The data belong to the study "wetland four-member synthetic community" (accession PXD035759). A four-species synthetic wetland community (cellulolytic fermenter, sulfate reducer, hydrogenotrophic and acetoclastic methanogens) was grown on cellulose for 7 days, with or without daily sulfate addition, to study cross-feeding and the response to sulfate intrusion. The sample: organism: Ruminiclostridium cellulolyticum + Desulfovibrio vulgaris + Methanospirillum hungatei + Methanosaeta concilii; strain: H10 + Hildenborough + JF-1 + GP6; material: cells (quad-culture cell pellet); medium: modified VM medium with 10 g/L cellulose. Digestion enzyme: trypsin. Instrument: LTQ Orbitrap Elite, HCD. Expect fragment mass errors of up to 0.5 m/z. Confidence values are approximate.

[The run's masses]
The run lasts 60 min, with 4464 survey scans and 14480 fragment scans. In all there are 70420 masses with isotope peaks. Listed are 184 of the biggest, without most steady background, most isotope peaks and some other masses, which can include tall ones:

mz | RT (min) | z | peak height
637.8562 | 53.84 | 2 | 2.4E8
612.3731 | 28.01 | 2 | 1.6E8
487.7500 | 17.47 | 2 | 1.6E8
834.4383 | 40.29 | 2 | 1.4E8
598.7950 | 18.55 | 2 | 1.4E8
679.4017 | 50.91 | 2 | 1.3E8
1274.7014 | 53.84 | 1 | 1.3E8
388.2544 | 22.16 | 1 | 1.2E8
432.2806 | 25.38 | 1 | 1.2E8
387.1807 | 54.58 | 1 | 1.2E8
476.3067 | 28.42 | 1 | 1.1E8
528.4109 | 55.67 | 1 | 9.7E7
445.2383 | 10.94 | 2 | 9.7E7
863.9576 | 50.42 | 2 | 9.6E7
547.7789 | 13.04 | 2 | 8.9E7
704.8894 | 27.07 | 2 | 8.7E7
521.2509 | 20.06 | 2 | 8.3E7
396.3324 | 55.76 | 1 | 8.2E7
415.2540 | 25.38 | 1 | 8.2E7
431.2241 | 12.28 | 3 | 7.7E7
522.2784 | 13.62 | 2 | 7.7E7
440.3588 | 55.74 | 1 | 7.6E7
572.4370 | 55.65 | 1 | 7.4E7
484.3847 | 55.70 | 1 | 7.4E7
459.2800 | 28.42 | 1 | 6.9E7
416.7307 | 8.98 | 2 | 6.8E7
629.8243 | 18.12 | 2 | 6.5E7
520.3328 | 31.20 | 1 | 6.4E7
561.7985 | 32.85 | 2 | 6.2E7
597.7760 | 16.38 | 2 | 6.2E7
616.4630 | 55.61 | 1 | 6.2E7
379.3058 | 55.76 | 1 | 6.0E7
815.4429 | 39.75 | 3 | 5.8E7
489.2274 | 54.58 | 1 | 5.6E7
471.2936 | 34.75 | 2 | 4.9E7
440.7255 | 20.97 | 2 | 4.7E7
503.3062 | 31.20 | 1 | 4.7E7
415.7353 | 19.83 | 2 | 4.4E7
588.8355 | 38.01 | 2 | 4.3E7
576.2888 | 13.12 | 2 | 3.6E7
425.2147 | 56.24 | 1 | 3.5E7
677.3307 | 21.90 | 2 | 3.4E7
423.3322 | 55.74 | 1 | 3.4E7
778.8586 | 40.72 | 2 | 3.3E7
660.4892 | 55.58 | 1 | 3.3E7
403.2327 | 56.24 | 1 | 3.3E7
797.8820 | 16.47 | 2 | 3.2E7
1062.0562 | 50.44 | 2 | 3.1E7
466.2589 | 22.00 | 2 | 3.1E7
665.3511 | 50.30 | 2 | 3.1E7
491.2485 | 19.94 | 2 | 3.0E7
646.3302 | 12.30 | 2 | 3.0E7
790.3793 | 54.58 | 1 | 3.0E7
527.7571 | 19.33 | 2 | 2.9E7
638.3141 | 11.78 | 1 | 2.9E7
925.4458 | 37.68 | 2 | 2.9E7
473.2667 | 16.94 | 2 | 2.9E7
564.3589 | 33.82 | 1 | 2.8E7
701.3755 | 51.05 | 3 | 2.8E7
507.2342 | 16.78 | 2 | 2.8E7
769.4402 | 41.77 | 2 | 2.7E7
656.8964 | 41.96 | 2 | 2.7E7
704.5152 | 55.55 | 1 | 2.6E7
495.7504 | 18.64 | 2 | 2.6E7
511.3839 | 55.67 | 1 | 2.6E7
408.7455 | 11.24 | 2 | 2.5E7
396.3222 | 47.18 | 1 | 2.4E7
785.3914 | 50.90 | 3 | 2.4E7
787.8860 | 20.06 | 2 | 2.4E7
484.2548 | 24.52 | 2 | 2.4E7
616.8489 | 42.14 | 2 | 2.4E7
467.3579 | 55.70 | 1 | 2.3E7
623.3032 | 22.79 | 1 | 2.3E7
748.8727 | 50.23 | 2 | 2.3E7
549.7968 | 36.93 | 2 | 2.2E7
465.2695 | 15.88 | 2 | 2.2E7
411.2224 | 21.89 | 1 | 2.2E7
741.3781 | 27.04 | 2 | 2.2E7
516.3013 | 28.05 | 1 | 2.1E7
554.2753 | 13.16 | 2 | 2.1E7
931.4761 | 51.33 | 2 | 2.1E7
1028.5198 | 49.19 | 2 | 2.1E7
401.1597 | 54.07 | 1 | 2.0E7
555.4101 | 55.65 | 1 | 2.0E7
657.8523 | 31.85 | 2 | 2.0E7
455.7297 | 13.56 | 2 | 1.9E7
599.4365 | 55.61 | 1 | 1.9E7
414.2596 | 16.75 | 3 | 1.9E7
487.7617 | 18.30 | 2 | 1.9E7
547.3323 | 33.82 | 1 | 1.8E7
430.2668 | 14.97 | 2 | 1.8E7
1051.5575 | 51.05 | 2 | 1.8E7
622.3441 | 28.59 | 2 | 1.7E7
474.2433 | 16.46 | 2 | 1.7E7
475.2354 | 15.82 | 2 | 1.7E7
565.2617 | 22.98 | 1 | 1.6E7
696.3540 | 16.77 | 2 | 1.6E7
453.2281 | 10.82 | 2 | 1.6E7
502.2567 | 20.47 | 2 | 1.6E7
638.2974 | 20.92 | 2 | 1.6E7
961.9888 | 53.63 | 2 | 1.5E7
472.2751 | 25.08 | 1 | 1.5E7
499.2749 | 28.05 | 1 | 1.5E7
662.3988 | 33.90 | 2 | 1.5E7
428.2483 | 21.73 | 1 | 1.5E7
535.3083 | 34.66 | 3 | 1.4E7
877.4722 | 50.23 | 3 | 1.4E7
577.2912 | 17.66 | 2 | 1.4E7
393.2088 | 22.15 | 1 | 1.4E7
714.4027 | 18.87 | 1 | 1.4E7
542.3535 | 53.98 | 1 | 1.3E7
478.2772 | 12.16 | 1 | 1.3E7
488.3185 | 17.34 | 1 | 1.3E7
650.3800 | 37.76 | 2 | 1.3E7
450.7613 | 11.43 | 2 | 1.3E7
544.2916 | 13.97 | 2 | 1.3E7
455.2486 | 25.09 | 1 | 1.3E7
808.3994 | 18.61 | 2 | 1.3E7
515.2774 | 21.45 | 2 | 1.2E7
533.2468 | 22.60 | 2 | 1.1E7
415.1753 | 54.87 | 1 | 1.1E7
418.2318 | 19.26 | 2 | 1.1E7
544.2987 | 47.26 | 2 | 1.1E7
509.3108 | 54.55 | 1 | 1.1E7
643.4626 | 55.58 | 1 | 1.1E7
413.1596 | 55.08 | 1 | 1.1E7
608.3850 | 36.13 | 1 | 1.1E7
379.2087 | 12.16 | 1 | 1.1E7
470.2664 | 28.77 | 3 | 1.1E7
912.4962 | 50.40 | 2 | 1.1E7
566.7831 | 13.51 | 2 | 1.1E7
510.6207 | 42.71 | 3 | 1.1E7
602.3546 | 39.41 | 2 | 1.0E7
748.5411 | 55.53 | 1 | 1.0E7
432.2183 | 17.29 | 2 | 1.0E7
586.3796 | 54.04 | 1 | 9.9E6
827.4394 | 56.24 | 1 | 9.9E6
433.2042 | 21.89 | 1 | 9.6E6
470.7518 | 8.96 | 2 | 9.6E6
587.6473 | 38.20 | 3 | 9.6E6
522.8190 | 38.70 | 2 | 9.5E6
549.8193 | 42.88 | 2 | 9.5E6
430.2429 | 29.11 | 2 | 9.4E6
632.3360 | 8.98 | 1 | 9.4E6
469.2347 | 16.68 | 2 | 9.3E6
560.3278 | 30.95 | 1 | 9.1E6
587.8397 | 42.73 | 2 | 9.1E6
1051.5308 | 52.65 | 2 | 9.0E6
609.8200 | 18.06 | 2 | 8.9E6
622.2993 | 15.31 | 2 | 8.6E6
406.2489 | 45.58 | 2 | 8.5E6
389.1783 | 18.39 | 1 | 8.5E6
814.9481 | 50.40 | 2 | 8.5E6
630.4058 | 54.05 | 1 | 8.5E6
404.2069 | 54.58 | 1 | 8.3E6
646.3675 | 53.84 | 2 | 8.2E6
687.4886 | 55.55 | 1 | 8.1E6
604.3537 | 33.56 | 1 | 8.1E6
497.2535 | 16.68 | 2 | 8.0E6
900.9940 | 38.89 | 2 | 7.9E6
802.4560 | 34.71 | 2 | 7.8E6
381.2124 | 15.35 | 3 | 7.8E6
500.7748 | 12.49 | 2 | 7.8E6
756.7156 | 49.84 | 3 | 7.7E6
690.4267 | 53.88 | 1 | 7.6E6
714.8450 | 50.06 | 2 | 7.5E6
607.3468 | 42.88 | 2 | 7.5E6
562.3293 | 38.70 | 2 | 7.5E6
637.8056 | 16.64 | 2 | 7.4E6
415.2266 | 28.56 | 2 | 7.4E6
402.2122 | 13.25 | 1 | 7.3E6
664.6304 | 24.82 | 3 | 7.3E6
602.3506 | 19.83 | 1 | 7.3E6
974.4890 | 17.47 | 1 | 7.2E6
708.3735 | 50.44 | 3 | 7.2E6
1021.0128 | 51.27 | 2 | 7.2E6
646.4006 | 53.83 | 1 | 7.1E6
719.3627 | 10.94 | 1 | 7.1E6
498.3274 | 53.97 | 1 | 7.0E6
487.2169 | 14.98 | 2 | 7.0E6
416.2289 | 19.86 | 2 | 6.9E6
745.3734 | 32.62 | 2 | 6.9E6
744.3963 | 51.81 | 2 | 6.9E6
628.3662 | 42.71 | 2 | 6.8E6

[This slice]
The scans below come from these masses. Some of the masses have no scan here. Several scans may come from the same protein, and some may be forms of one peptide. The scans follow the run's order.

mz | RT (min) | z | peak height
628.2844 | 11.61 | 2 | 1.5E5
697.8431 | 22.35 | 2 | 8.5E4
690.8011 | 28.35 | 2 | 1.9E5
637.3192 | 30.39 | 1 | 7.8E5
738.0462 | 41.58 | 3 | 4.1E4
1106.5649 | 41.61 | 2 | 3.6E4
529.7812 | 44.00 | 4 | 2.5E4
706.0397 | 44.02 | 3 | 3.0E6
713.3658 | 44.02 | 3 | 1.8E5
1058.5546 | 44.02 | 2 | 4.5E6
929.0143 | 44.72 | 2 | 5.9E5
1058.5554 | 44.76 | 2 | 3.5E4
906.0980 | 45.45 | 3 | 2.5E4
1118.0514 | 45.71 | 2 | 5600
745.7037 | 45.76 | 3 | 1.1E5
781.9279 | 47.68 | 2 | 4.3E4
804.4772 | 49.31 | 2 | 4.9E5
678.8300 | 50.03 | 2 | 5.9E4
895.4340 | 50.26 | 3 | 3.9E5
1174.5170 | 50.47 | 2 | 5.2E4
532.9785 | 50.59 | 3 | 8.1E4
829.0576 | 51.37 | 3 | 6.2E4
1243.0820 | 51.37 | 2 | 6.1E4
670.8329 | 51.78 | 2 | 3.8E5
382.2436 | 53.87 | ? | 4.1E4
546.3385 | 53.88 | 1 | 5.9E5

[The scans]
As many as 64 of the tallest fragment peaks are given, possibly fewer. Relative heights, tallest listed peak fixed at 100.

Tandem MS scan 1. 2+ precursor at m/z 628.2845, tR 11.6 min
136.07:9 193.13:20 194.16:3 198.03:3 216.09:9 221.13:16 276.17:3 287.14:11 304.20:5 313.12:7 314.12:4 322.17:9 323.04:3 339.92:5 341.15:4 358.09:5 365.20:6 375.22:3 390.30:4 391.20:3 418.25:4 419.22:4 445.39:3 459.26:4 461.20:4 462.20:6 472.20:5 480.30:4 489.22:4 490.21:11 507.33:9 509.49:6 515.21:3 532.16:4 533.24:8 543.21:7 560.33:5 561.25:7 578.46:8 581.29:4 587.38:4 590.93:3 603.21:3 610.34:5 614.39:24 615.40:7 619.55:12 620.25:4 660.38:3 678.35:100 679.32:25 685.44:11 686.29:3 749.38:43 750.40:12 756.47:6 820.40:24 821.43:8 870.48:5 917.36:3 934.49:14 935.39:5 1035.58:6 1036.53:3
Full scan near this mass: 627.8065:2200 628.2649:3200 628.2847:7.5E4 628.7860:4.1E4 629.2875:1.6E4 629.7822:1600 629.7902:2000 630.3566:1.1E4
Proposed peptides:
1) GYTNAAPTDM[Oxidation]AK | 99%
From: cellulase (Ccel_0740, B8I7W1)
Peak identities: y6 at 678.35, y7 at 749.38, y6+i at 679.32, y8 at 820.40, a2 at 193.13, b2 at 221.13, y9 at 934.49, prec-H2O²⁺ at 619.55, y7+i at 750.40, b5-NH3 at 490.21, b5 at 507.33, immonium Y at 136.07, b3 at 322.17, b6 at 578.46, y8+i at 821.43, b6-NH3 at 561.25, y4-H2O at 462.20, y3 at 365.20, y10 at 1035.58, y9+i at 935.39, b3-H2O at 304.20, b6-H2O at 560.33, b4-H2O at 418.25, b5-H2O at 489.22, y4 at 480.30, y5 at 581.29, y6-H2O at 660.38, y7²⁺ at 375.22, y10+i at 1036.53, y9-NH3 at 917.36

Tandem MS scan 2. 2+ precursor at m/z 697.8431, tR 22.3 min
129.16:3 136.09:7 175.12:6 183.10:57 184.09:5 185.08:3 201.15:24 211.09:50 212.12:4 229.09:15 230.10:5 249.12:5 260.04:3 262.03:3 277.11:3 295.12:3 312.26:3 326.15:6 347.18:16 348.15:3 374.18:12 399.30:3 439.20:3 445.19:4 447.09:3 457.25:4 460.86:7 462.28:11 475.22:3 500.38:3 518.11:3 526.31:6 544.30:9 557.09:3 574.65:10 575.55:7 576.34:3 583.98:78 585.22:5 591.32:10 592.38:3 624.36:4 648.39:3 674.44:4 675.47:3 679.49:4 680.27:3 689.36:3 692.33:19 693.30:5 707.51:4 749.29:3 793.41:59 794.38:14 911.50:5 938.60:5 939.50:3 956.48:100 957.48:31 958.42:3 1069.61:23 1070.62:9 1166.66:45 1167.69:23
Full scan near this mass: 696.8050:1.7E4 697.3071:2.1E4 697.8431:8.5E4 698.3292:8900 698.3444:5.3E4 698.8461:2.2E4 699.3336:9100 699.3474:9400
Proposed peptides:
1) VEPLYTTEDATR | 99%
From: Metallo-beta-lactamase family protein (DVU_1530, Q72BV4, Nitratidesulfovibrio vulgaris)
Peak identities: y8 at 956.48, y10²⁺ at 583.98, y7 at 793.41, b2-H2O at 211.09, y10 at 1166.66, y8+i at 957.48, a2 at 201.15, y9 at 1069.61, y10+i at 1167.69, y6 at 692.33, y3 at 347.18, b2 at 229.09, y7+i at 794.38, y4 at 462.28, y5 at 591.32, y9+i at 1070.62, immonium Y at 136.09, y1 at 175.12, b3 at 326.15, y6+i at 693.30, y4-NH3 at 445.19, y6-H2O at 674.44, b4 at 439.20, y5+i at 592.38, y11²⁺ at 648.39

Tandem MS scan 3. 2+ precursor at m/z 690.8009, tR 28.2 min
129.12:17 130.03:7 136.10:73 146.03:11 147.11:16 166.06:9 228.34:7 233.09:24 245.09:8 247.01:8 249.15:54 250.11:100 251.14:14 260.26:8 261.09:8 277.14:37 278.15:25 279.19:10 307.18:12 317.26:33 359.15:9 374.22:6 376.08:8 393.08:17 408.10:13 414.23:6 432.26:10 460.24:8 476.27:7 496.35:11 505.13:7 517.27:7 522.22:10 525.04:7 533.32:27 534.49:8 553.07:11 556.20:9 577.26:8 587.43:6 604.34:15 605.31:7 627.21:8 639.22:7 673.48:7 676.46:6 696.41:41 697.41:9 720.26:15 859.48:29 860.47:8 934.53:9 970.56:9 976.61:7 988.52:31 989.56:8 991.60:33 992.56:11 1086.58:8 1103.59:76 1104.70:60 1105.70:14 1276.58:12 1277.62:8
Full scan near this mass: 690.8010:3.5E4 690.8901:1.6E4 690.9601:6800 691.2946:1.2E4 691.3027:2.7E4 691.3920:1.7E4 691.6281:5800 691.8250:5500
Proposed peptides:
1) NYDEYYTDGIK | 99%
From: Uncharacterized protein (Ccel_0822, B8I8G7)
Peak identities: a2 at 250.11, y9 at 1103.59, immonium Y at 136.10, y9+i at 1104.70, y6 at 696.41, y3 at 317.26, y8 at 988.52, y7 at 859.48, y5 at 533.32, b2 at 278.15, b3 at 393.08, y1-H2O at 129.12, y1 at 147.11, b4 at 522.22, y4 at 432.26, y6+i at 697.41, y8-H2O at 970.56, y8+i at 989.56, y5+i at 534.49, y2 at 260.26, y9-NH3 at 1086.58, y7+i at 860.47, b3-NH3 at 376.08, b4-NH3 at 505.13, y4-H2O at 414.23

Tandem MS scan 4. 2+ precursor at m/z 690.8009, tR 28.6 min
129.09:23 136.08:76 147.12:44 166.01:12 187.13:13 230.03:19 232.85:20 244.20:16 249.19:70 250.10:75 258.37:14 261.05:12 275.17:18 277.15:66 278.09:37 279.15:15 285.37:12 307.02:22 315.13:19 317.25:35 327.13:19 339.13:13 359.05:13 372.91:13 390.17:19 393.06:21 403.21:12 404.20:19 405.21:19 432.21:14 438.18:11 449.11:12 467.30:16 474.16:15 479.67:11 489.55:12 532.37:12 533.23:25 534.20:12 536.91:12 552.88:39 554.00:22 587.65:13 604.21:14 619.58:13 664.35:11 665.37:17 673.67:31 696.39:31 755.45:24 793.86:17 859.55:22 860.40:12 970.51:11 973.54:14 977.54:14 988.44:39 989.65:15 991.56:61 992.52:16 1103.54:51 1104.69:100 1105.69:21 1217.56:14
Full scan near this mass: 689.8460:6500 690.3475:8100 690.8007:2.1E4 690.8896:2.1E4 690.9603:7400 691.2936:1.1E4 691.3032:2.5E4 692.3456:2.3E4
The same precursor as scan 3 and at about the same time. The peaks in common include scan 3's y1, y3, y4, y5, y6, y7, y8 and y9.
Proposed peptides:
1) NYDEYYTDGIK | 99%
From: Uncharacterized protein (Ccel_0822, B8I8G7)
Peak identities: immonium Y at 136.08, a2 at 250.10, y9 at 1103.54, y1 at 147.12, y8 at 988.44, y3 at 317.25, y6 at 696.39, y5 at 533.23, y1-H2O at 129.09, y7 at 859.55, b3 at 393.06, y4 at 432.21, b10-NH3 at 1217.56, y7+i at 860.40, b2-NH3 at 261.05

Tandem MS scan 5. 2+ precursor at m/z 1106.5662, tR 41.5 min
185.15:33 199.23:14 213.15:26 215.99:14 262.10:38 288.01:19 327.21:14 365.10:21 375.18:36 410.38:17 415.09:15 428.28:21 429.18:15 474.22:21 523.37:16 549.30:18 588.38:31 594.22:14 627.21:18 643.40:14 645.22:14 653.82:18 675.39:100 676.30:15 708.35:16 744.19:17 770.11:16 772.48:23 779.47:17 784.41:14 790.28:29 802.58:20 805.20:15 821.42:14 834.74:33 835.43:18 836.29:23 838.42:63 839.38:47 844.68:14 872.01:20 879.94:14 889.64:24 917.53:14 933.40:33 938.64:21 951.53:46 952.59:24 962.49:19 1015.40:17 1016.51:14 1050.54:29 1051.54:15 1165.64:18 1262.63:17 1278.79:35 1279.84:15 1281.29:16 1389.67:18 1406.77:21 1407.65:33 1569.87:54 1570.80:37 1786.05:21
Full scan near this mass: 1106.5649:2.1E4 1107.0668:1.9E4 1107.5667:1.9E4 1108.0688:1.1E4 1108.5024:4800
Proposed peptides:
1) VISGANTYQNNVLYSNVLDK | 99%
From: Uncharacterized protein (Ccel_0822, B8I8G7)
Peak identities: y6 at 675.39, y7 at 838.42, y13 at 1569.87, y8 at 951.53, y2 at 262.10, y13+i at 1570.80, y3 at 375.18, y11 at 1278.79, a2 at 185.15, y5 at 588.38, y9 at 1050.54, b2 at 213.15, y8+i at 952.59, b5 at 428.28, y4 at 474.22, y12 at 1406.77, y12-NH3 at 1389.67, b5-H2O at 410.38, y9+i at 1051.54, y6+i at 676.30, y11+i at 1279.84, b9-NH3 at 917.53, b7 at 643.40, y7-NH3 at 821.42

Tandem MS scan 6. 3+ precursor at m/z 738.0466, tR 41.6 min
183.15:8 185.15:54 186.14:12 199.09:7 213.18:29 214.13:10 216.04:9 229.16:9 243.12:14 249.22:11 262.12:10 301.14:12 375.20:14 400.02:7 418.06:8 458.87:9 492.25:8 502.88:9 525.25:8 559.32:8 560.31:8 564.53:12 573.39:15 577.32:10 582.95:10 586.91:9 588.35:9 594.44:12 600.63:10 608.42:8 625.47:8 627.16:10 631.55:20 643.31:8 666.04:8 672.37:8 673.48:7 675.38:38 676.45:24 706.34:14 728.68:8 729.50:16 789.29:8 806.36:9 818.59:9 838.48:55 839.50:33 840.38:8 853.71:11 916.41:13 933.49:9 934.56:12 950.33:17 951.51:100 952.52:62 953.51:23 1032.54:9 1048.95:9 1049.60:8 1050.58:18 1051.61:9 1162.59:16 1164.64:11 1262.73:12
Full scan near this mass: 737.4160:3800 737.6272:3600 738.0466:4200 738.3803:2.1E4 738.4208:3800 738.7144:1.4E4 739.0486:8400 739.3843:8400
The same neutral mass as scan 5, in a different charge state and at about the same time. Recurring here: scan 5's b7, y2, y3, y5, y6, y7, y8 and y9.
Proposed peptides:
1) VISGANTYQNNVLYSNVLDK | 99%
From: Uncharacterized protein (Ccel_0822, B8I8G7)
Peak identities: y8 at 951.51, y8+i at 952.52, y7 at 838.48, a2 at 185.15, y6 at 675.38, y7+i at 839.50, b2 at 213.18, y9 at 1050.58, b11 at 1162.59, y3 at 375.20, b9-H2O at 916.41, b9 at 934.56, y10 at 1164.64, y2 at 262.12, y10²⁺ at 582.95, y5 at 588.35, y9+i at 1051.61, b8 at 806.36, y8-H2O at 933.49, y9-H2O at 1032.54, b7 at 643.31, b7-H2O at 625.47, b8-NH3 at 789.29

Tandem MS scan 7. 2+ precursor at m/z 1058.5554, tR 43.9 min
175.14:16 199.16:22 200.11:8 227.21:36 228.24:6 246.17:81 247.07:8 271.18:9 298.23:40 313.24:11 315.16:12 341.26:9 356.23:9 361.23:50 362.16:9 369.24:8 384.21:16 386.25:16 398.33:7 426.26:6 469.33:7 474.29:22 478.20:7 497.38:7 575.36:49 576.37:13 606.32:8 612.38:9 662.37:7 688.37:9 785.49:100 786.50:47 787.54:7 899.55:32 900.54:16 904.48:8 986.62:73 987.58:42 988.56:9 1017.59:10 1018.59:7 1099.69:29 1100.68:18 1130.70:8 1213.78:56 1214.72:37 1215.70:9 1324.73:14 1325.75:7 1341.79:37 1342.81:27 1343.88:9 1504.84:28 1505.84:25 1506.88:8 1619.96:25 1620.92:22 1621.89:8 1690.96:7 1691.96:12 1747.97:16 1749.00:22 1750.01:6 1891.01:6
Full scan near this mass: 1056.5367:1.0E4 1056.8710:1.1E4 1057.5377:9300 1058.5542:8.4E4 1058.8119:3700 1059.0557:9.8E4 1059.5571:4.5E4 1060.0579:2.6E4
Proposed peptides:
1) ILAAGADYQNLSNPITIDAR | 99%
From: cellulase (Ccel_1655, B8I2L3)
Peak identities: y7 at 785.49, y2 at 246.17, y9 at 986.62, y11 at 1213.78, y3 at 361.23, y5 at 575.36, y7+i at 786.50, y9+i at 987.58, b3 at 298.23, y12 at 1341.79, y11+i at 1214.72, b2 at 227.21, y8 at 899.55, y10 at 1099.69, y13 at 1504.84, y12+i at 1342.81, y14 at 1619.96, y13+i at 1505.84, y14+i at 1620.92, a2 at 199.16, y4 at 474.29, y10+i at 1100.68, y8+i at 900.54, y1 at 175.14, y16 at 1747.97, y12-NH3 at 1324.73, y5+i at 576.37, b10 at 1017.59, a4 at 341.26, b7 at 612.38, y3+i at 362.16, y6 at 688.37, b4 at 369.24, b11 at 1130.70, b6 at 497.38, y12-H2O²⁺ at 662.37, y12-NH3+i at 1325.75, a6 at 469.33, a5 at 398.33, b10+i at 1018.59, y15 at 1690.96, b5 at 426.26

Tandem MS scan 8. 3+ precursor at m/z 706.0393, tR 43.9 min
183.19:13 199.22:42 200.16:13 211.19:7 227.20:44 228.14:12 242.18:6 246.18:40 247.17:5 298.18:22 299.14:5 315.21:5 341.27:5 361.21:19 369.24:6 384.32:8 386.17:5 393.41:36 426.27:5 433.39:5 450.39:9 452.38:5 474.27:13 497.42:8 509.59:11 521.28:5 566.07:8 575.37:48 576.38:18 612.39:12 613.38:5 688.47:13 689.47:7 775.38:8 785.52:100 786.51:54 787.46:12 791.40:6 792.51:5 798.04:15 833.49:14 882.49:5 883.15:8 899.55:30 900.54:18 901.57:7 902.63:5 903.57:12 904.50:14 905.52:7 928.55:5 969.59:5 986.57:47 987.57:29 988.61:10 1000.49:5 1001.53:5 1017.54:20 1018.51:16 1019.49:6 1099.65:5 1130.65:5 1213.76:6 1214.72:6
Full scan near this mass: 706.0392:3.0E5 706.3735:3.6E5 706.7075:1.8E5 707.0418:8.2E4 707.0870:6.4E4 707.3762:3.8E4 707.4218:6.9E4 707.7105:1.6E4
Same neutral mass as scan 7, at another charge and at about the same time. The peaks in common include that scan's y4, y5, y6, y7, y8, y9, y10 and y11.
Proposed peptides:
1) ILAAGADYQNLSNPITIDAR | 99%
From: cellulase (Ccel_1655, B8I2L3)
Peak identities: y7 at 785.52, y7+i at 786.51, y5 at 575.37, y9 at 986.57, b2 at 227.20, a2 at 199.22, y2 at 246.18, y7²⁺ at 393.41, y8 at 899.55, y9+i at 987.57, b3 at 298.18, b10 at 1017.54, y3 at 361.21, y8+i at 900.54, y5+i at 576.38, b10+i at 1018.51, y6 at 688.47, y4 at 474.27, b7 at 612.39, b9 at 903.57, b10²⁺ at 509.59, y8²⁺ at 450.39, b11²⁺ at 566.07, b8 at 775.38, b6 at 497.42, y6+i at 689.47, y11 at 1213.76, b4 at 369.24, y11+i at 1214.72, b5 at 426.27, y9-NH3 at 969.59, y10 at 1099.65, b7+i at 613.38, a4 at 341.27, b11 at 1130.65, y8-NH3 at 882.49, b10-NH3 at 1000.49

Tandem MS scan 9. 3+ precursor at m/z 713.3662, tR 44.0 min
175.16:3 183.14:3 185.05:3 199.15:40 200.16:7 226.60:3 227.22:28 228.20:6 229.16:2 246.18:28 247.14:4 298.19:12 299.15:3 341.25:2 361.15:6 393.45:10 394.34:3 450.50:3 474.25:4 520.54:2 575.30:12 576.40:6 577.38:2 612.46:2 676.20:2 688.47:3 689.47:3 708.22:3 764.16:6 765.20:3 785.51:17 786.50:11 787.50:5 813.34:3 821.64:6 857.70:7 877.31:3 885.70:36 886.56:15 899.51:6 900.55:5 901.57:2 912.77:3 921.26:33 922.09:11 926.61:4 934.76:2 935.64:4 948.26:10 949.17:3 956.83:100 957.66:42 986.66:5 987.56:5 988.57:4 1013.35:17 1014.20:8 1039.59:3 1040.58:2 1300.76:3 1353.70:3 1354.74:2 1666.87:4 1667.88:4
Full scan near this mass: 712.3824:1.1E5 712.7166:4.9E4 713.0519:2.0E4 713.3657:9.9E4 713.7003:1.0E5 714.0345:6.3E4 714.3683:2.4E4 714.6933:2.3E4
Proposed peptides: unidentified

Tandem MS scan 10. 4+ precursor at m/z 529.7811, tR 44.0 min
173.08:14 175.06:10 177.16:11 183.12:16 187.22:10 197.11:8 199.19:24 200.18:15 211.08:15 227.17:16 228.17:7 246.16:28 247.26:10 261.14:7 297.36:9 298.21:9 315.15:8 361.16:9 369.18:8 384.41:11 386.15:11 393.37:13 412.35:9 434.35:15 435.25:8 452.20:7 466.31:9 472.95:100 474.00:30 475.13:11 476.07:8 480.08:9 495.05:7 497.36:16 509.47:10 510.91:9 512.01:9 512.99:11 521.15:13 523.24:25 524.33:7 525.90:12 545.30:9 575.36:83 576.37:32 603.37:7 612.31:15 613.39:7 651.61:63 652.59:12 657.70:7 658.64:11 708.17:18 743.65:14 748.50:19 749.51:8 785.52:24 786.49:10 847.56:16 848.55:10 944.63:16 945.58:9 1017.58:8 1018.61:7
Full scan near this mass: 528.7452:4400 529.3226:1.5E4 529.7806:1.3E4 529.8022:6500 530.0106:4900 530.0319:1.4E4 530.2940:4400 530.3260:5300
The same neutral mass as scan 8, in a different charge state and at about the same time. Recurring here: that scan's b7, b10, b10²⁺, y2, y3, y5, y7 and y7²⁺.
Proposed peptides:
1) ILAAGADYQNLSNPITIDAR | 99%
From: cellulase (Ccel_1655, B8I2L3)
Peak identities: y5 at 575.36, y5+i at 576.37, y2 at 246.16, a2 at 199.19, y7 at 785.52, b2 at 227.17, b6 at 497.36, b7 at 612.31, y7²⁺ at 393.37, y1 at 175.06, y7+i at 786.49, b10²⁺ at 509.47, y3 at 361.16, b10 at 1017.58, b4 at 369.18, b7+i at 613.39, b9²⁺ at 452.20

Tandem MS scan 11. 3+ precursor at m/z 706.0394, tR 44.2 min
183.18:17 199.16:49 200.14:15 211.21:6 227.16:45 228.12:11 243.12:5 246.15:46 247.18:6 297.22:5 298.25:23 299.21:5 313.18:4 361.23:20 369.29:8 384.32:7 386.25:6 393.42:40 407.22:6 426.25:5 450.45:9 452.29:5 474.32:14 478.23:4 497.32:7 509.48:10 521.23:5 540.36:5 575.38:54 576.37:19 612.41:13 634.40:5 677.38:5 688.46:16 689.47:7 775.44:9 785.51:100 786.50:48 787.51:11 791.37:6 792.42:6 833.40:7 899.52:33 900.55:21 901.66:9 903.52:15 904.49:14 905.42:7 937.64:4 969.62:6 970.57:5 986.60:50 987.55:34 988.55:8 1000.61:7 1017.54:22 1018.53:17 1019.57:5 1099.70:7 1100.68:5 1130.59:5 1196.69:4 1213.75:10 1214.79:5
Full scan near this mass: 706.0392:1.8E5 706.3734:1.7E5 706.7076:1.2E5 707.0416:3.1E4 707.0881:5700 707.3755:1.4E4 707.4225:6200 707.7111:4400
The same neutral mass as scan 7, in a different charge state and at about the same time. Shared peaks include scan 7's y4, y5, y6, y7, y8, y9, y10 and y11.
Proposed peptides:
1) ILAAGADYQNLSNPITIDAR | 99%
From: cellulase (Ccel_1655, B8I2L3)
Peak identities: y7 at 785.51, y5 at 575.38, y9 at 986.60, a2 at 199.16, y7+i at 786.50, y2 at 246.15, b2 at 227.16, y7²⁺ at 393.42, y9+i at 987.55, y8 at 899.52, b3 at 298.25, b10 at 1017.54, y8+i at 900.55, y3 at 361.23, y5+i at 576.37, b10+i at 1018.53, y6 at 688.46, b9 at 903.52, y4 at 474.32, b7 at 612.41, y11 at 1213.75, b10²⁺ at 509.48, b8 at 775.44, y8²⁺ at 450.45, b4 at 369.29, b6 at 497.32, y6+i at 689.47, y10 at 1099.70, y9-NH3 at 969.62, y10+i at 1100.68, y11+i at 1214.79, b5 at 426.25, b11 at 1130.59, y11-NH3 at 1196.69

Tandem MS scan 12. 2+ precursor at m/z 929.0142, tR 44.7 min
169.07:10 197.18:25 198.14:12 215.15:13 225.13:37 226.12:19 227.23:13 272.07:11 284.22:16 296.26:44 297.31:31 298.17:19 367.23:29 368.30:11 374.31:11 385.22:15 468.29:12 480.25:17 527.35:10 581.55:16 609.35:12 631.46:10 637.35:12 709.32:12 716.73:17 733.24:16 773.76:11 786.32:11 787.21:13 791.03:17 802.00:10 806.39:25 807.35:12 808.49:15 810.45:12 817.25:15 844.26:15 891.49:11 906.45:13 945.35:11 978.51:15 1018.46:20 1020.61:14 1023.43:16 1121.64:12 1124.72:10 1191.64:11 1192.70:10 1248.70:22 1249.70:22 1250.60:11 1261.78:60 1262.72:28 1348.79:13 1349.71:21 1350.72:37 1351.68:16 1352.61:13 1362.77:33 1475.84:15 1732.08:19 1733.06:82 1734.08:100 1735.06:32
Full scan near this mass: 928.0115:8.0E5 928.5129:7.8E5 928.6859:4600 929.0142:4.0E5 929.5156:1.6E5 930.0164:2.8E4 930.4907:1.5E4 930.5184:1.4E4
Proposed peptides: unidentified

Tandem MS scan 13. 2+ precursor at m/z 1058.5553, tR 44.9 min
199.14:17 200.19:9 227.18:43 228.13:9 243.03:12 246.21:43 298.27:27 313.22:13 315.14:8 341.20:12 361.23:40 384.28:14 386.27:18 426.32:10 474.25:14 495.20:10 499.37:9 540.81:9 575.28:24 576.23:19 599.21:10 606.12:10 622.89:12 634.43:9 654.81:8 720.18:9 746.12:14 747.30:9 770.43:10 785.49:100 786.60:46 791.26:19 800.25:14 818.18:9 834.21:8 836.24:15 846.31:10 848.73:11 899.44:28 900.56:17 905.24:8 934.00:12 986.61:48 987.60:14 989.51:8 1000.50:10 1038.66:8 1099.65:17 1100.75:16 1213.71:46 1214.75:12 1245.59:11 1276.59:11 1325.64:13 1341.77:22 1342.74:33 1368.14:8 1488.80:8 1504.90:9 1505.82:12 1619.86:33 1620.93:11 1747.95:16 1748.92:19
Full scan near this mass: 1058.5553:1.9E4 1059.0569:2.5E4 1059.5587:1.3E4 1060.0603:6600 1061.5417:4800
Same neutral mass as scan 8, at another charge. Recurring here: that scan's y3, y4, y5, y7, y8, y9, y10 and y11.
Proposed peptides:
1) ILAAGADYQNLSNPITIDAR | 99%
From: cellulase (Ccel_1655, B8I2L3)
Peak identities: y7 at 785.49, y9 at 986.61, y11 at 1213.71, y7+i at 786.60, b2 at 227.18, y2 at 246.21, y3 at 361.23, y14 at 1619.86, y8 at 899.44, b3 at 298.27, y5 at 575.28, y12 at 1341.77, y16+i at 1748.92, y10 at 1099.65, y8+i at 900.56, a2 at 199.14, y16 at 1747.95, y4 at 474.25, y9+i at 987.60, y11+i at 1214.75, y14+i at 1620.93, b5 at 426.32, b10-NH3 at 1000.50, y13 at 1504.90, a10 at 989.51

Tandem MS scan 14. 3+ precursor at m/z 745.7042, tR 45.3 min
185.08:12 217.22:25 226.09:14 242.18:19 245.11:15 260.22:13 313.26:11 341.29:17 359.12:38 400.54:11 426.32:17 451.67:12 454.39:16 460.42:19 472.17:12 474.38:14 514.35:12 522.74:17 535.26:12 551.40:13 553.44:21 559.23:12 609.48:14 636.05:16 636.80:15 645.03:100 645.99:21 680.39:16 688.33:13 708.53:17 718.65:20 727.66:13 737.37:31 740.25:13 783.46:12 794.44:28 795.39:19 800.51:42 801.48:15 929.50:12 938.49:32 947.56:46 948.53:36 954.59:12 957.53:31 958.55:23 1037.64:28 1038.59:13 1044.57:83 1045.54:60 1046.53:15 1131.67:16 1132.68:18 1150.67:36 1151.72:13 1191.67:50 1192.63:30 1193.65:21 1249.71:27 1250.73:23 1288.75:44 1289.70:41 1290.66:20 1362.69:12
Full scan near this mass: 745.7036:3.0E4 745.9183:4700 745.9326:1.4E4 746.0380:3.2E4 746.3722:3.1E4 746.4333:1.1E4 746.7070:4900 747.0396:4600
Proposed peptides:
1) LKSPSTADFPFSYNEQYIK | 99%
From: Uncharacterized protein (Ccel_0822, B8I8G7)
Peak identities: y10²⁺ at 645.03, y8 or b10 at 1044.57, y9 or b11 at 1191.67, b9 at 947.56, y10 at 1288.75, b8 at 800.51, y10+i at 1289.70, y7 at 957.53, y6 at 794.44, y7+i at 958.55, y11²⁺ at 718.65, b2 or y2-H2O at 242.18, b10²⁺ or y8²⁺ at 522.74, b4 at 426.32, y5 at 680.39, y10-H2O²⁺ at 636.05, b8+i at 801.48, b9²⁺ at 474.38, y4 at 551.40, y2 at 260.22, b9-H2O at 929.50, b8-NH3 at 783.46

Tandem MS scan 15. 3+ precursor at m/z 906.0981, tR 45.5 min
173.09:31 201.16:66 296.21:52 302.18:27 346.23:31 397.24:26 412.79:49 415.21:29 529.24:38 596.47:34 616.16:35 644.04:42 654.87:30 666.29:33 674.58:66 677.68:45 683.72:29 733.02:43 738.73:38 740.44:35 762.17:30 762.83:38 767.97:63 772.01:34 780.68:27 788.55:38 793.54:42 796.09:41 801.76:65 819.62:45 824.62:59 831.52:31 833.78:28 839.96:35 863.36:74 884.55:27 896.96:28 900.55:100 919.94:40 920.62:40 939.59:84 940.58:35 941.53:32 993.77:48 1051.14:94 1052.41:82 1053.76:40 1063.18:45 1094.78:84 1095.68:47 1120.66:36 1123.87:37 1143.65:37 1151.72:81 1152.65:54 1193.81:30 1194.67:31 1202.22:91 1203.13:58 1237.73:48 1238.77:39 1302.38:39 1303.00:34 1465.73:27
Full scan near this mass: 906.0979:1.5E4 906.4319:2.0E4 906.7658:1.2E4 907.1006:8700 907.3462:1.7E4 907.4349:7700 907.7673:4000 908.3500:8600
Proposed peptides:
1) ISLTNSDM[Oxidation]NSDGDINALDFAM[Oxidation]LKAK | 99%
From: cellulase (Ccel_0740, B8I7W1)
Peak identities: prec-H2O³⁺ at 900.55, y19²⁺ at 1051.14, y22²⁺ at 1202.22, y8 at 939.59, y20²⁺ at 1094.78, y9 at 1052.41, y21²⁺ at 1151.72, y16²⁺ at 863.36, b2 at 201.16, y7 at 824.62, y11 at 1237.73, y18²⁺ at 993.77, y6 at 677.68, y15²⁺ at 819.62, y17²⁺ at 919.94, y24²⁺ at 1302.38, y11+i at 1238.77, b5 at 529.24, y10 at 1123.87, y8+i at 940.58, b14²⁺ at 740.44, a2 at 173.09, y3 at 346.23, b11 at 1194.67, y14²⁺ at 762.17, b4 at 415.21, b13²⁺ at 683.72, y13 at 1465.73, b4-H2O at 397.24

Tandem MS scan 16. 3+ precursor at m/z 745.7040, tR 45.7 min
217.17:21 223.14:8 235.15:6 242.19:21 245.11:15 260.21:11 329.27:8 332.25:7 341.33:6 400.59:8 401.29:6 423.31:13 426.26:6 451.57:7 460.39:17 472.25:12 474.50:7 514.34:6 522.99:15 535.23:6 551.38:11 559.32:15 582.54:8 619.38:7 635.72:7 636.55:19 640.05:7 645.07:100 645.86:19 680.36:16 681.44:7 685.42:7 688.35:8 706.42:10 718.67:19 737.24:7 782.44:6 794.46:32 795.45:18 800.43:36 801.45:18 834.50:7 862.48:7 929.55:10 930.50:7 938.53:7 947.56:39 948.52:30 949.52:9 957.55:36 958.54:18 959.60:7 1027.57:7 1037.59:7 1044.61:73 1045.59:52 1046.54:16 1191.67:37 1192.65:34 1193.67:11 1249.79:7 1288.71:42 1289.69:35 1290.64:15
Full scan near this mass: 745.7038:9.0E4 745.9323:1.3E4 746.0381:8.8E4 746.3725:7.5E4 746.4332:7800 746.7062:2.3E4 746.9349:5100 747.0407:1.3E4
The same precursor as scan 14 and at about the same time. Recurring here: scan 14's y2, y4, y5, y6, y7, y10, y10²⁺ and y11²⁺.
Proposed peptides:
1) LKSPSTADFPFSYNEQYIK | 99%
From: Uncharacterized protein (Ccel_0822, B8I8G7)
Peak identities: y10²⁺ at 645.07, y8 or b10 at 1044.61, y10 at 1288.71, b9 at 947.56, y9 or b11 at 1191.67, y7 at 957.55, b8 at 800.43, y10+i at 1289.69, y6 at 794.46, b9+i at 948.52, b2 at 242.19, y11²⁺ at 718.67, b8+i at 801.45, y6+i at 795.45, y7+i at 958.54, y5 at 680.36, b10²⁺ or y8²⁺ at 522.99, y3 at 423.31, y2 at 260.21, y4 at 551.38, b9-H2O at 929.55, b3 at 329.27, y5+i at 681.44, b7 at 685.42, b12²⁺ at 640.05, b9²⁺ at 474.50, b4 at 426.26, b8-H2O at 782.44

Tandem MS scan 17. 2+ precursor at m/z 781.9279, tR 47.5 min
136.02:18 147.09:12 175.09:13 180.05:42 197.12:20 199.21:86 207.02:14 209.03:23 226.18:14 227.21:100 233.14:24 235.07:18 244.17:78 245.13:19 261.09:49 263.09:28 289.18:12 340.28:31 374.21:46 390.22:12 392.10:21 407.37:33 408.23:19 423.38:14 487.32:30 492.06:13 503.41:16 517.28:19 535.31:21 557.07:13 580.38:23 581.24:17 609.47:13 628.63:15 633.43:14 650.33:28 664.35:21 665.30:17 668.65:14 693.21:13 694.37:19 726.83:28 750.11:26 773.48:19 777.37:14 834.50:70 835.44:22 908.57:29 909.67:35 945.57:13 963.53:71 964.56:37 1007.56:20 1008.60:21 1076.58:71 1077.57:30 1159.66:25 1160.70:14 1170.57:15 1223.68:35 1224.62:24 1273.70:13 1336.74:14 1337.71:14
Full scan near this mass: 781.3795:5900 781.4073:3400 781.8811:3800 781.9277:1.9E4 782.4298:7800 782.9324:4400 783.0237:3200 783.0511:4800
Proposed peptides:
1) LLIM[Oxidation]IEGIEQYPK | 99%
From: cellulase (Ccel_0740, B8I7W1)
Peak identities: b2 at 227.21, a2 at 199.21, y2 at 244.17, y9 at 1076.58, y8 at 963.53, y7 at 834.50, y8+i at 964.56, y10 at 1223.68, y3 at 407.37, b3 at 340.28, b4 at 487.32, y9+i at 1077.57, y10+i at 1224.62, y7+i at 835.44, y4 at 535.31, y5 at 664.35, y4-H2O at 517.28, immonium Y at 136.02, y2-H2O at 226.18, y6 at 777.37, y11+i at 1337.71, y11 at 1336.74, y3-NH3 at 390.22, y1 at 147.09

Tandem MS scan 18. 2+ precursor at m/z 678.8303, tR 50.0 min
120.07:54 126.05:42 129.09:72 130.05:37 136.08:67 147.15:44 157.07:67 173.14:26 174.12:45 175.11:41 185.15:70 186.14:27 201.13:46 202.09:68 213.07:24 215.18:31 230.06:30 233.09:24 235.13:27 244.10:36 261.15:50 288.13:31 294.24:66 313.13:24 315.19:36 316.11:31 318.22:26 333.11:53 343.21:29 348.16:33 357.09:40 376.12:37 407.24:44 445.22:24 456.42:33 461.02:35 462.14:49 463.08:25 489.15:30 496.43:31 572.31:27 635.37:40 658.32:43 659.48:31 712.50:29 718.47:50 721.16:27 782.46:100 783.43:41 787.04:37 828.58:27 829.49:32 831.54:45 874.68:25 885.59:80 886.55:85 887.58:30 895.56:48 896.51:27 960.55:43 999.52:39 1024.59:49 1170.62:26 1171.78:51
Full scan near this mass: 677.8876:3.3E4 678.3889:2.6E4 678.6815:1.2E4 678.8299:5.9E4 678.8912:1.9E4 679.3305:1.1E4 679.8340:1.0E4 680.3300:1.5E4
Proposed peptides:
1) NSMEIFDIIM[Oxidation]K | 99%
From: cellulase (Ccel_0740, B8I7W1)
Peak identities: y6 at 782.46, y1-H2O at 129.09, b2 at 202.09, y2 at 294.24, immonium F at 120.07, b3 at 333.11, y8 at 1024.59, b4 at 462.14, y7 at 895.56, a2 at 174.12, y1 at 147.15, y3 at 407.24, y6+i at 783.43, y5 at 635.37, b3-H2O at 315.19, y7+i at 896.51, y5²⁺ at 318.22, b4-NH3 at 445.22

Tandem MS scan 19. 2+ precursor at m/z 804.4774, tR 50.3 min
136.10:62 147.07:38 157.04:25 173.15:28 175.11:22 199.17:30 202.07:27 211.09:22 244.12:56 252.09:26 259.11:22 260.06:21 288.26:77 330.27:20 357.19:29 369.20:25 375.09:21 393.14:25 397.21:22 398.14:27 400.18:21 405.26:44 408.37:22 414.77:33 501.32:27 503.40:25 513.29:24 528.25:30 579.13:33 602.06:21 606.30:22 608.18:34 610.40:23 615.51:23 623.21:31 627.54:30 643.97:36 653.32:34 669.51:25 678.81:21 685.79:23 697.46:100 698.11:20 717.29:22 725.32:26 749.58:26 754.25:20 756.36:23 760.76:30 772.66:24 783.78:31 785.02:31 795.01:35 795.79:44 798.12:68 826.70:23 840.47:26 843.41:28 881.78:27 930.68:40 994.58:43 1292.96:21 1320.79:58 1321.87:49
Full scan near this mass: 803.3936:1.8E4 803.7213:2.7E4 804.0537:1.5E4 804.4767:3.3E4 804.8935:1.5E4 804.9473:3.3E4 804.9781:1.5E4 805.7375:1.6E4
Proposed peptides: none found

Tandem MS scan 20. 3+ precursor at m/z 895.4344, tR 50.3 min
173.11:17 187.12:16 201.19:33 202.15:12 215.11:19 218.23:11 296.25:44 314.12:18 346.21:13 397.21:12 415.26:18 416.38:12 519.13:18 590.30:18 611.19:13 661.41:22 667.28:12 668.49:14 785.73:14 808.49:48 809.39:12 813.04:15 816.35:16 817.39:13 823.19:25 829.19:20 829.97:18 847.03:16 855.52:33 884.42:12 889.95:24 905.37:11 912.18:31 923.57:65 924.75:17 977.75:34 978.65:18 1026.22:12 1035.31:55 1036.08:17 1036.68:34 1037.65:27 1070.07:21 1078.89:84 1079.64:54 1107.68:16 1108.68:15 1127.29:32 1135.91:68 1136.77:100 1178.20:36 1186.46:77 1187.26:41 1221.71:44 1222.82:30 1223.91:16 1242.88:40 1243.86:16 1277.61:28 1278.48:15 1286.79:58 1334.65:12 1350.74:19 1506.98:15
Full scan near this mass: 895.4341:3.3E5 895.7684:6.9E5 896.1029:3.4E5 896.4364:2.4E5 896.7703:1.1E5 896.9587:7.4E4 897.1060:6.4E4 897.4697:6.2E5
Compared with scan 15, this peptide measures about 31.99 Da lighter. The peaks in common include scan 15's b2, b4 and y3. Shifted by that mass, divided by the ion's charge: that scan's y18²⁺ to 977.75, y19²⁺ to 1035.31, y20²⁺ to 1078.89, y21²⁺ to 1135.91, y22²⁺ to 1186.46.
Proposed peptides:
1) ISLTNSDMNSDGDINALDFAMLKAK | 99%
From: cellulase (Ccel_0740, B8I7W1)
Peak identities: y20²⁺ at 1078.89, y22²⁺ at 1186.46, y21²⁺ at 1135.91, y8 at 923.57, y19²⁺ at 1035.31, y7 at 808.49, y11 at 1221.71, y23²⁺ at 1242.88, y18²⁺ at 977.75, y9 at 1036.68, b2 at 201.19, y17²⁺ at 912.18, y11+i at 1222.82, y9+i at 1037.65, y6 at 661.41, b13 at 1350.74, b4 at 415.26, b3 at 314.12, y9²⁺ at 519.13, y8+i at 924.75, a2 at 173.11, y10 at 1107.68, y14 at 1506.98, y3 at 346.21, y7+i at 809.39, y19-H2O²⁺ at 1026.22, b4-H2O at 397.21, y2 at 218.23

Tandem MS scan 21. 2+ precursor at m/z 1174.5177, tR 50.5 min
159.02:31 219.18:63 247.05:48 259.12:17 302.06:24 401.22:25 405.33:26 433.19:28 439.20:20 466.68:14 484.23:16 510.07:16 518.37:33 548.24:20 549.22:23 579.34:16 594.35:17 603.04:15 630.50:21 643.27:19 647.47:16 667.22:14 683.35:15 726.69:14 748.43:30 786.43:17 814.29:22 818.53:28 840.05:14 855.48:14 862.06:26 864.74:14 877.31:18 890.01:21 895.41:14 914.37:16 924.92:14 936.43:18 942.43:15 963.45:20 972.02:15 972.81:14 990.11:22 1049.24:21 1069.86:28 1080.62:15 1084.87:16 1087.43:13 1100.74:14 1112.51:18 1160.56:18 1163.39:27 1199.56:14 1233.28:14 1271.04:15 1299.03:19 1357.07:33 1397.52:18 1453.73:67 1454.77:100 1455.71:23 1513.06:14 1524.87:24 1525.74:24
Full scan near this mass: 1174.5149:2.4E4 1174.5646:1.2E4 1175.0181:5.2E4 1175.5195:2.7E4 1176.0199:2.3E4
Proposed peptides:
1) M[Oxidation]VWDFEAPNSSSYNWLNSGK | 99%
From: cellulase (Ccel_1655, B8I2L3)
Peak identities: y13 at 1453.73, a2 at 219.18, b2 at 247.05, y12 at 1357.07, y5 at 518.37, immonium W at 159.02, y7 at 818.53, b3 at 433.19, y4 or a3 at 405.33, y14 at 1524.87, y14+i at 1525.74, b4 at 548.24, b7-H2O at 877.31, b7 at 895.41

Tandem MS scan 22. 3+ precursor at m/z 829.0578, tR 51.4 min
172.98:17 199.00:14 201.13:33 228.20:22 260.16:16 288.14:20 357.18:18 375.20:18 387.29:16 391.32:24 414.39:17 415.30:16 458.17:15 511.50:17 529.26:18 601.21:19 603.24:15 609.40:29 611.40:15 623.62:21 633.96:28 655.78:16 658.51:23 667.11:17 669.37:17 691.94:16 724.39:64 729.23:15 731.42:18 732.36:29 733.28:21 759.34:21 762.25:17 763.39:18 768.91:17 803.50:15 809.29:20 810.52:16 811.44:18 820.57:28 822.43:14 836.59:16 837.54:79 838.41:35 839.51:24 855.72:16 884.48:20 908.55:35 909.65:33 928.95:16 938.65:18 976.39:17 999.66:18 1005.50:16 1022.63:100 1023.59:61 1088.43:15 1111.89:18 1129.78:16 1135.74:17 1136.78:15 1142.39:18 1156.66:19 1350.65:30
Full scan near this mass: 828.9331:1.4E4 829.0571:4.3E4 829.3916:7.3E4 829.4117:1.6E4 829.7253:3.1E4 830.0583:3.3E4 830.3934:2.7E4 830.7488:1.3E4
Relative to scan 20, this peptide measures about 199.13 Da lighter. Shared peaks include that scan's b2 and b13. Moved by the same mass: that scan's y7 to 609.40 (y5 here), y8 to 724.39 (y6 here), y9 to 837.54 (y7 here), y10 to 908.55 (y8 here), y11 to 1022.63 (y9 here).
Proposed peptides:
1) ISLTNSDMNSDGDINALDFAMLK | 99%
From: cellulase (Ccel_0740, B8I7W1)
Peak identities: y9 at 1022.63, y7 at 837.54, y6 at 724.39, y9+i at 1023.59, y8 at 908.55, y7+i at 838.41, b2 at 201.13, b13 at 1350.65, y5 at 609.40, b14²⁺ at 732.36, y3 at 391.32, b7 at 731.42, b5 at 529.26, y10 at 1135.74, b9 at 976.39, a4 at 387.29, y2 at 260.16, y10+i at 1136.78

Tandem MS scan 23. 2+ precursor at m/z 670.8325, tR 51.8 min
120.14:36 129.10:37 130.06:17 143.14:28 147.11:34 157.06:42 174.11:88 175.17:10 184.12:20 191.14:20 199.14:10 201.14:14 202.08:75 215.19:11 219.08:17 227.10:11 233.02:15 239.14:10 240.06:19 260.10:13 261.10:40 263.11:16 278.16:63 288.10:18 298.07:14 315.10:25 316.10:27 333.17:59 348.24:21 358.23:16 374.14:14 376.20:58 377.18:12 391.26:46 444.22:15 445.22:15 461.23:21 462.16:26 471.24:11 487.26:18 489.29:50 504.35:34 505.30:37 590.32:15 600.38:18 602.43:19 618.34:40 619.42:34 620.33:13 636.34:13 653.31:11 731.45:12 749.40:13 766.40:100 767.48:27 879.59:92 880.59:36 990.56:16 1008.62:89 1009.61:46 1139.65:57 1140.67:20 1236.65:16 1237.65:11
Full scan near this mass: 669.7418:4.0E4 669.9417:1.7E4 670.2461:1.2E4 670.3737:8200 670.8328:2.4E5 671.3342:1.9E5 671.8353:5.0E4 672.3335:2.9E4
Relative to scan 18, this peptide measures about 16.00 Da lighter. Shared peaks include that scan's b2, b3, b4 and y1. Moved by the same mass: that scan's y2 to 278.16, y3 to 391.26, y6 to 766.40, y7 to 879.59, y8 to 1008.62.
Proposed peptides:
1) NSMEIFDIIMK | 99%
From: cellulase (Ccel_0740, B8I7W1)
Peak identities: y6 at 766.40, y7 at 879.59, y8 at 1008.62, a2 at 174.11, b2 at 202.08, y2 at 278.16, b3 at 333.17, y9 at 1139.65, y8+i at 1009.61, y3 at 391.26, y2-NH3 at 261.10, y1-H2O at 129.10, immonium F at 120.14, y7+i at 880.59, y4 at 504.35, y1 at 147.11, y6+i at 767.48, b3-NH3 at 316.10, b4 at 462.16, b3-H2O at 315.10, y9+i at 1140.67, b2-H2O at 184.12, y4-NH3 at 487.26, y8-H2O at 990.56, b4-NH3 at 445.22, b4-H2O at 444.22, y6-NH3 at 749.40, y2-H2O at 260.10

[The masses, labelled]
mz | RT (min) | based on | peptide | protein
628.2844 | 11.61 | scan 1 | GYTNAAPTDM[Oxidation]AK | cellulase (B8I7W1)
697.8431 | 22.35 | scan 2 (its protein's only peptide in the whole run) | VEPLYTTEDATR | Metallo-beta-lactamase family protein (Q72BV4) (rests on one peptide)
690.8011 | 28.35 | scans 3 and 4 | NYDEYYTDGIK | Uncharacterized protein (B8I8G7)
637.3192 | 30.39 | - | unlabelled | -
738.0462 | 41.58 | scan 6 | VISGANTYQNNVLYSNVLDK | Uncharacterized protein (B8I8G7)
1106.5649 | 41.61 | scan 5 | VISGANTYQNNVLYSNVLDK | Uncharacterized protein (B8I8G7)
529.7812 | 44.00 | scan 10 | ILAAGADYQNLSNPITIDAR | cellulase (B8I2L3)
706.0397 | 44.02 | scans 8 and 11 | ILAAGADYQNLSNPITIDAR | cellulase (B8I2L3)
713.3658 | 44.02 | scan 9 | unlabelled | -
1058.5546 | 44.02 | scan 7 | ILAAGADYQNLSNPITIDAR | cellulase (B8I2L3)
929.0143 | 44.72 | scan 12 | unlabelled | -
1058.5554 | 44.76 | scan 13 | ILAAGADYQNLSNPITIDAR | cellulase (B8I2L3)
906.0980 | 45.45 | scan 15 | ISLTNSDM[Oxidation]NSDGDINALDFAM[Oxidation]LKAK | cellulase (B8I7W1)
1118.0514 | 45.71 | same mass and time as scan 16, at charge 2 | LKSPSTADFPFSYNEQYIK | Uncharacterized protein (B8I8G7)
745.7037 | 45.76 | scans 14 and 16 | LKSPSTADFPFSYNEQYIK | Uncharacterized protein (B8I8G7)
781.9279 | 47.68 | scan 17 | LLIM[Oxidation]IEGIEQYPK | cellulase (B8I7W1)
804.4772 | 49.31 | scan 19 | unlabelled | -
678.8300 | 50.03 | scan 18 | NSMEIFDIIM[Oxidation]K | cellulase (B8I7W1)
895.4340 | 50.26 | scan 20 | ISLTNSDMNSDGDINALDFAMLKAK | cellulase (B8I7W1)
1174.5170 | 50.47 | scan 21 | M[Oxidation]VWDFEAPNSSSYNWLNSGK | cellulase (B8I2L3)
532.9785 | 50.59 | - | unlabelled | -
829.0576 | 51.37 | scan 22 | ISLTNSDMNSDGDINALDFAMLK | cellulase (B8I7W1)
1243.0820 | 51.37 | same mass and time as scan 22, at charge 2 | ISLTNSDMNSDGDINALDFAMLK | cellulase (B8I7W1)
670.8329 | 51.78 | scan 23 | NSMEIFDIIMK | cellulase (B8I7W1)
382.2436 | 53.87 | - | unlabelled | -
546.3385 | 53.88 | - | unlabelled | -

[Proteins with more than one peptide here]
- Scans 1, 15, 17, 18, 20, 22 and 23: 5 peptides of cellulase (Ccel_0740, B8I7W1). These scans cover residues 141-151, 226-237, 265-277 and 506-530 of its 534 residues.
- Scans 3, 4, 5, 6, 14 and 16: 3 peptides of Uncharacterized protein (Ccel_0822, B8I8G7). These scans cover residues 124-154 and 192-210 of its 257 residues.
- Scans 7, 8, 10, 11, 13 and 21: 2 peptides of cellulase (Ccel_1655, B8I2L3). These scans cover residues 234-253 and 353-372 of its 435 residues.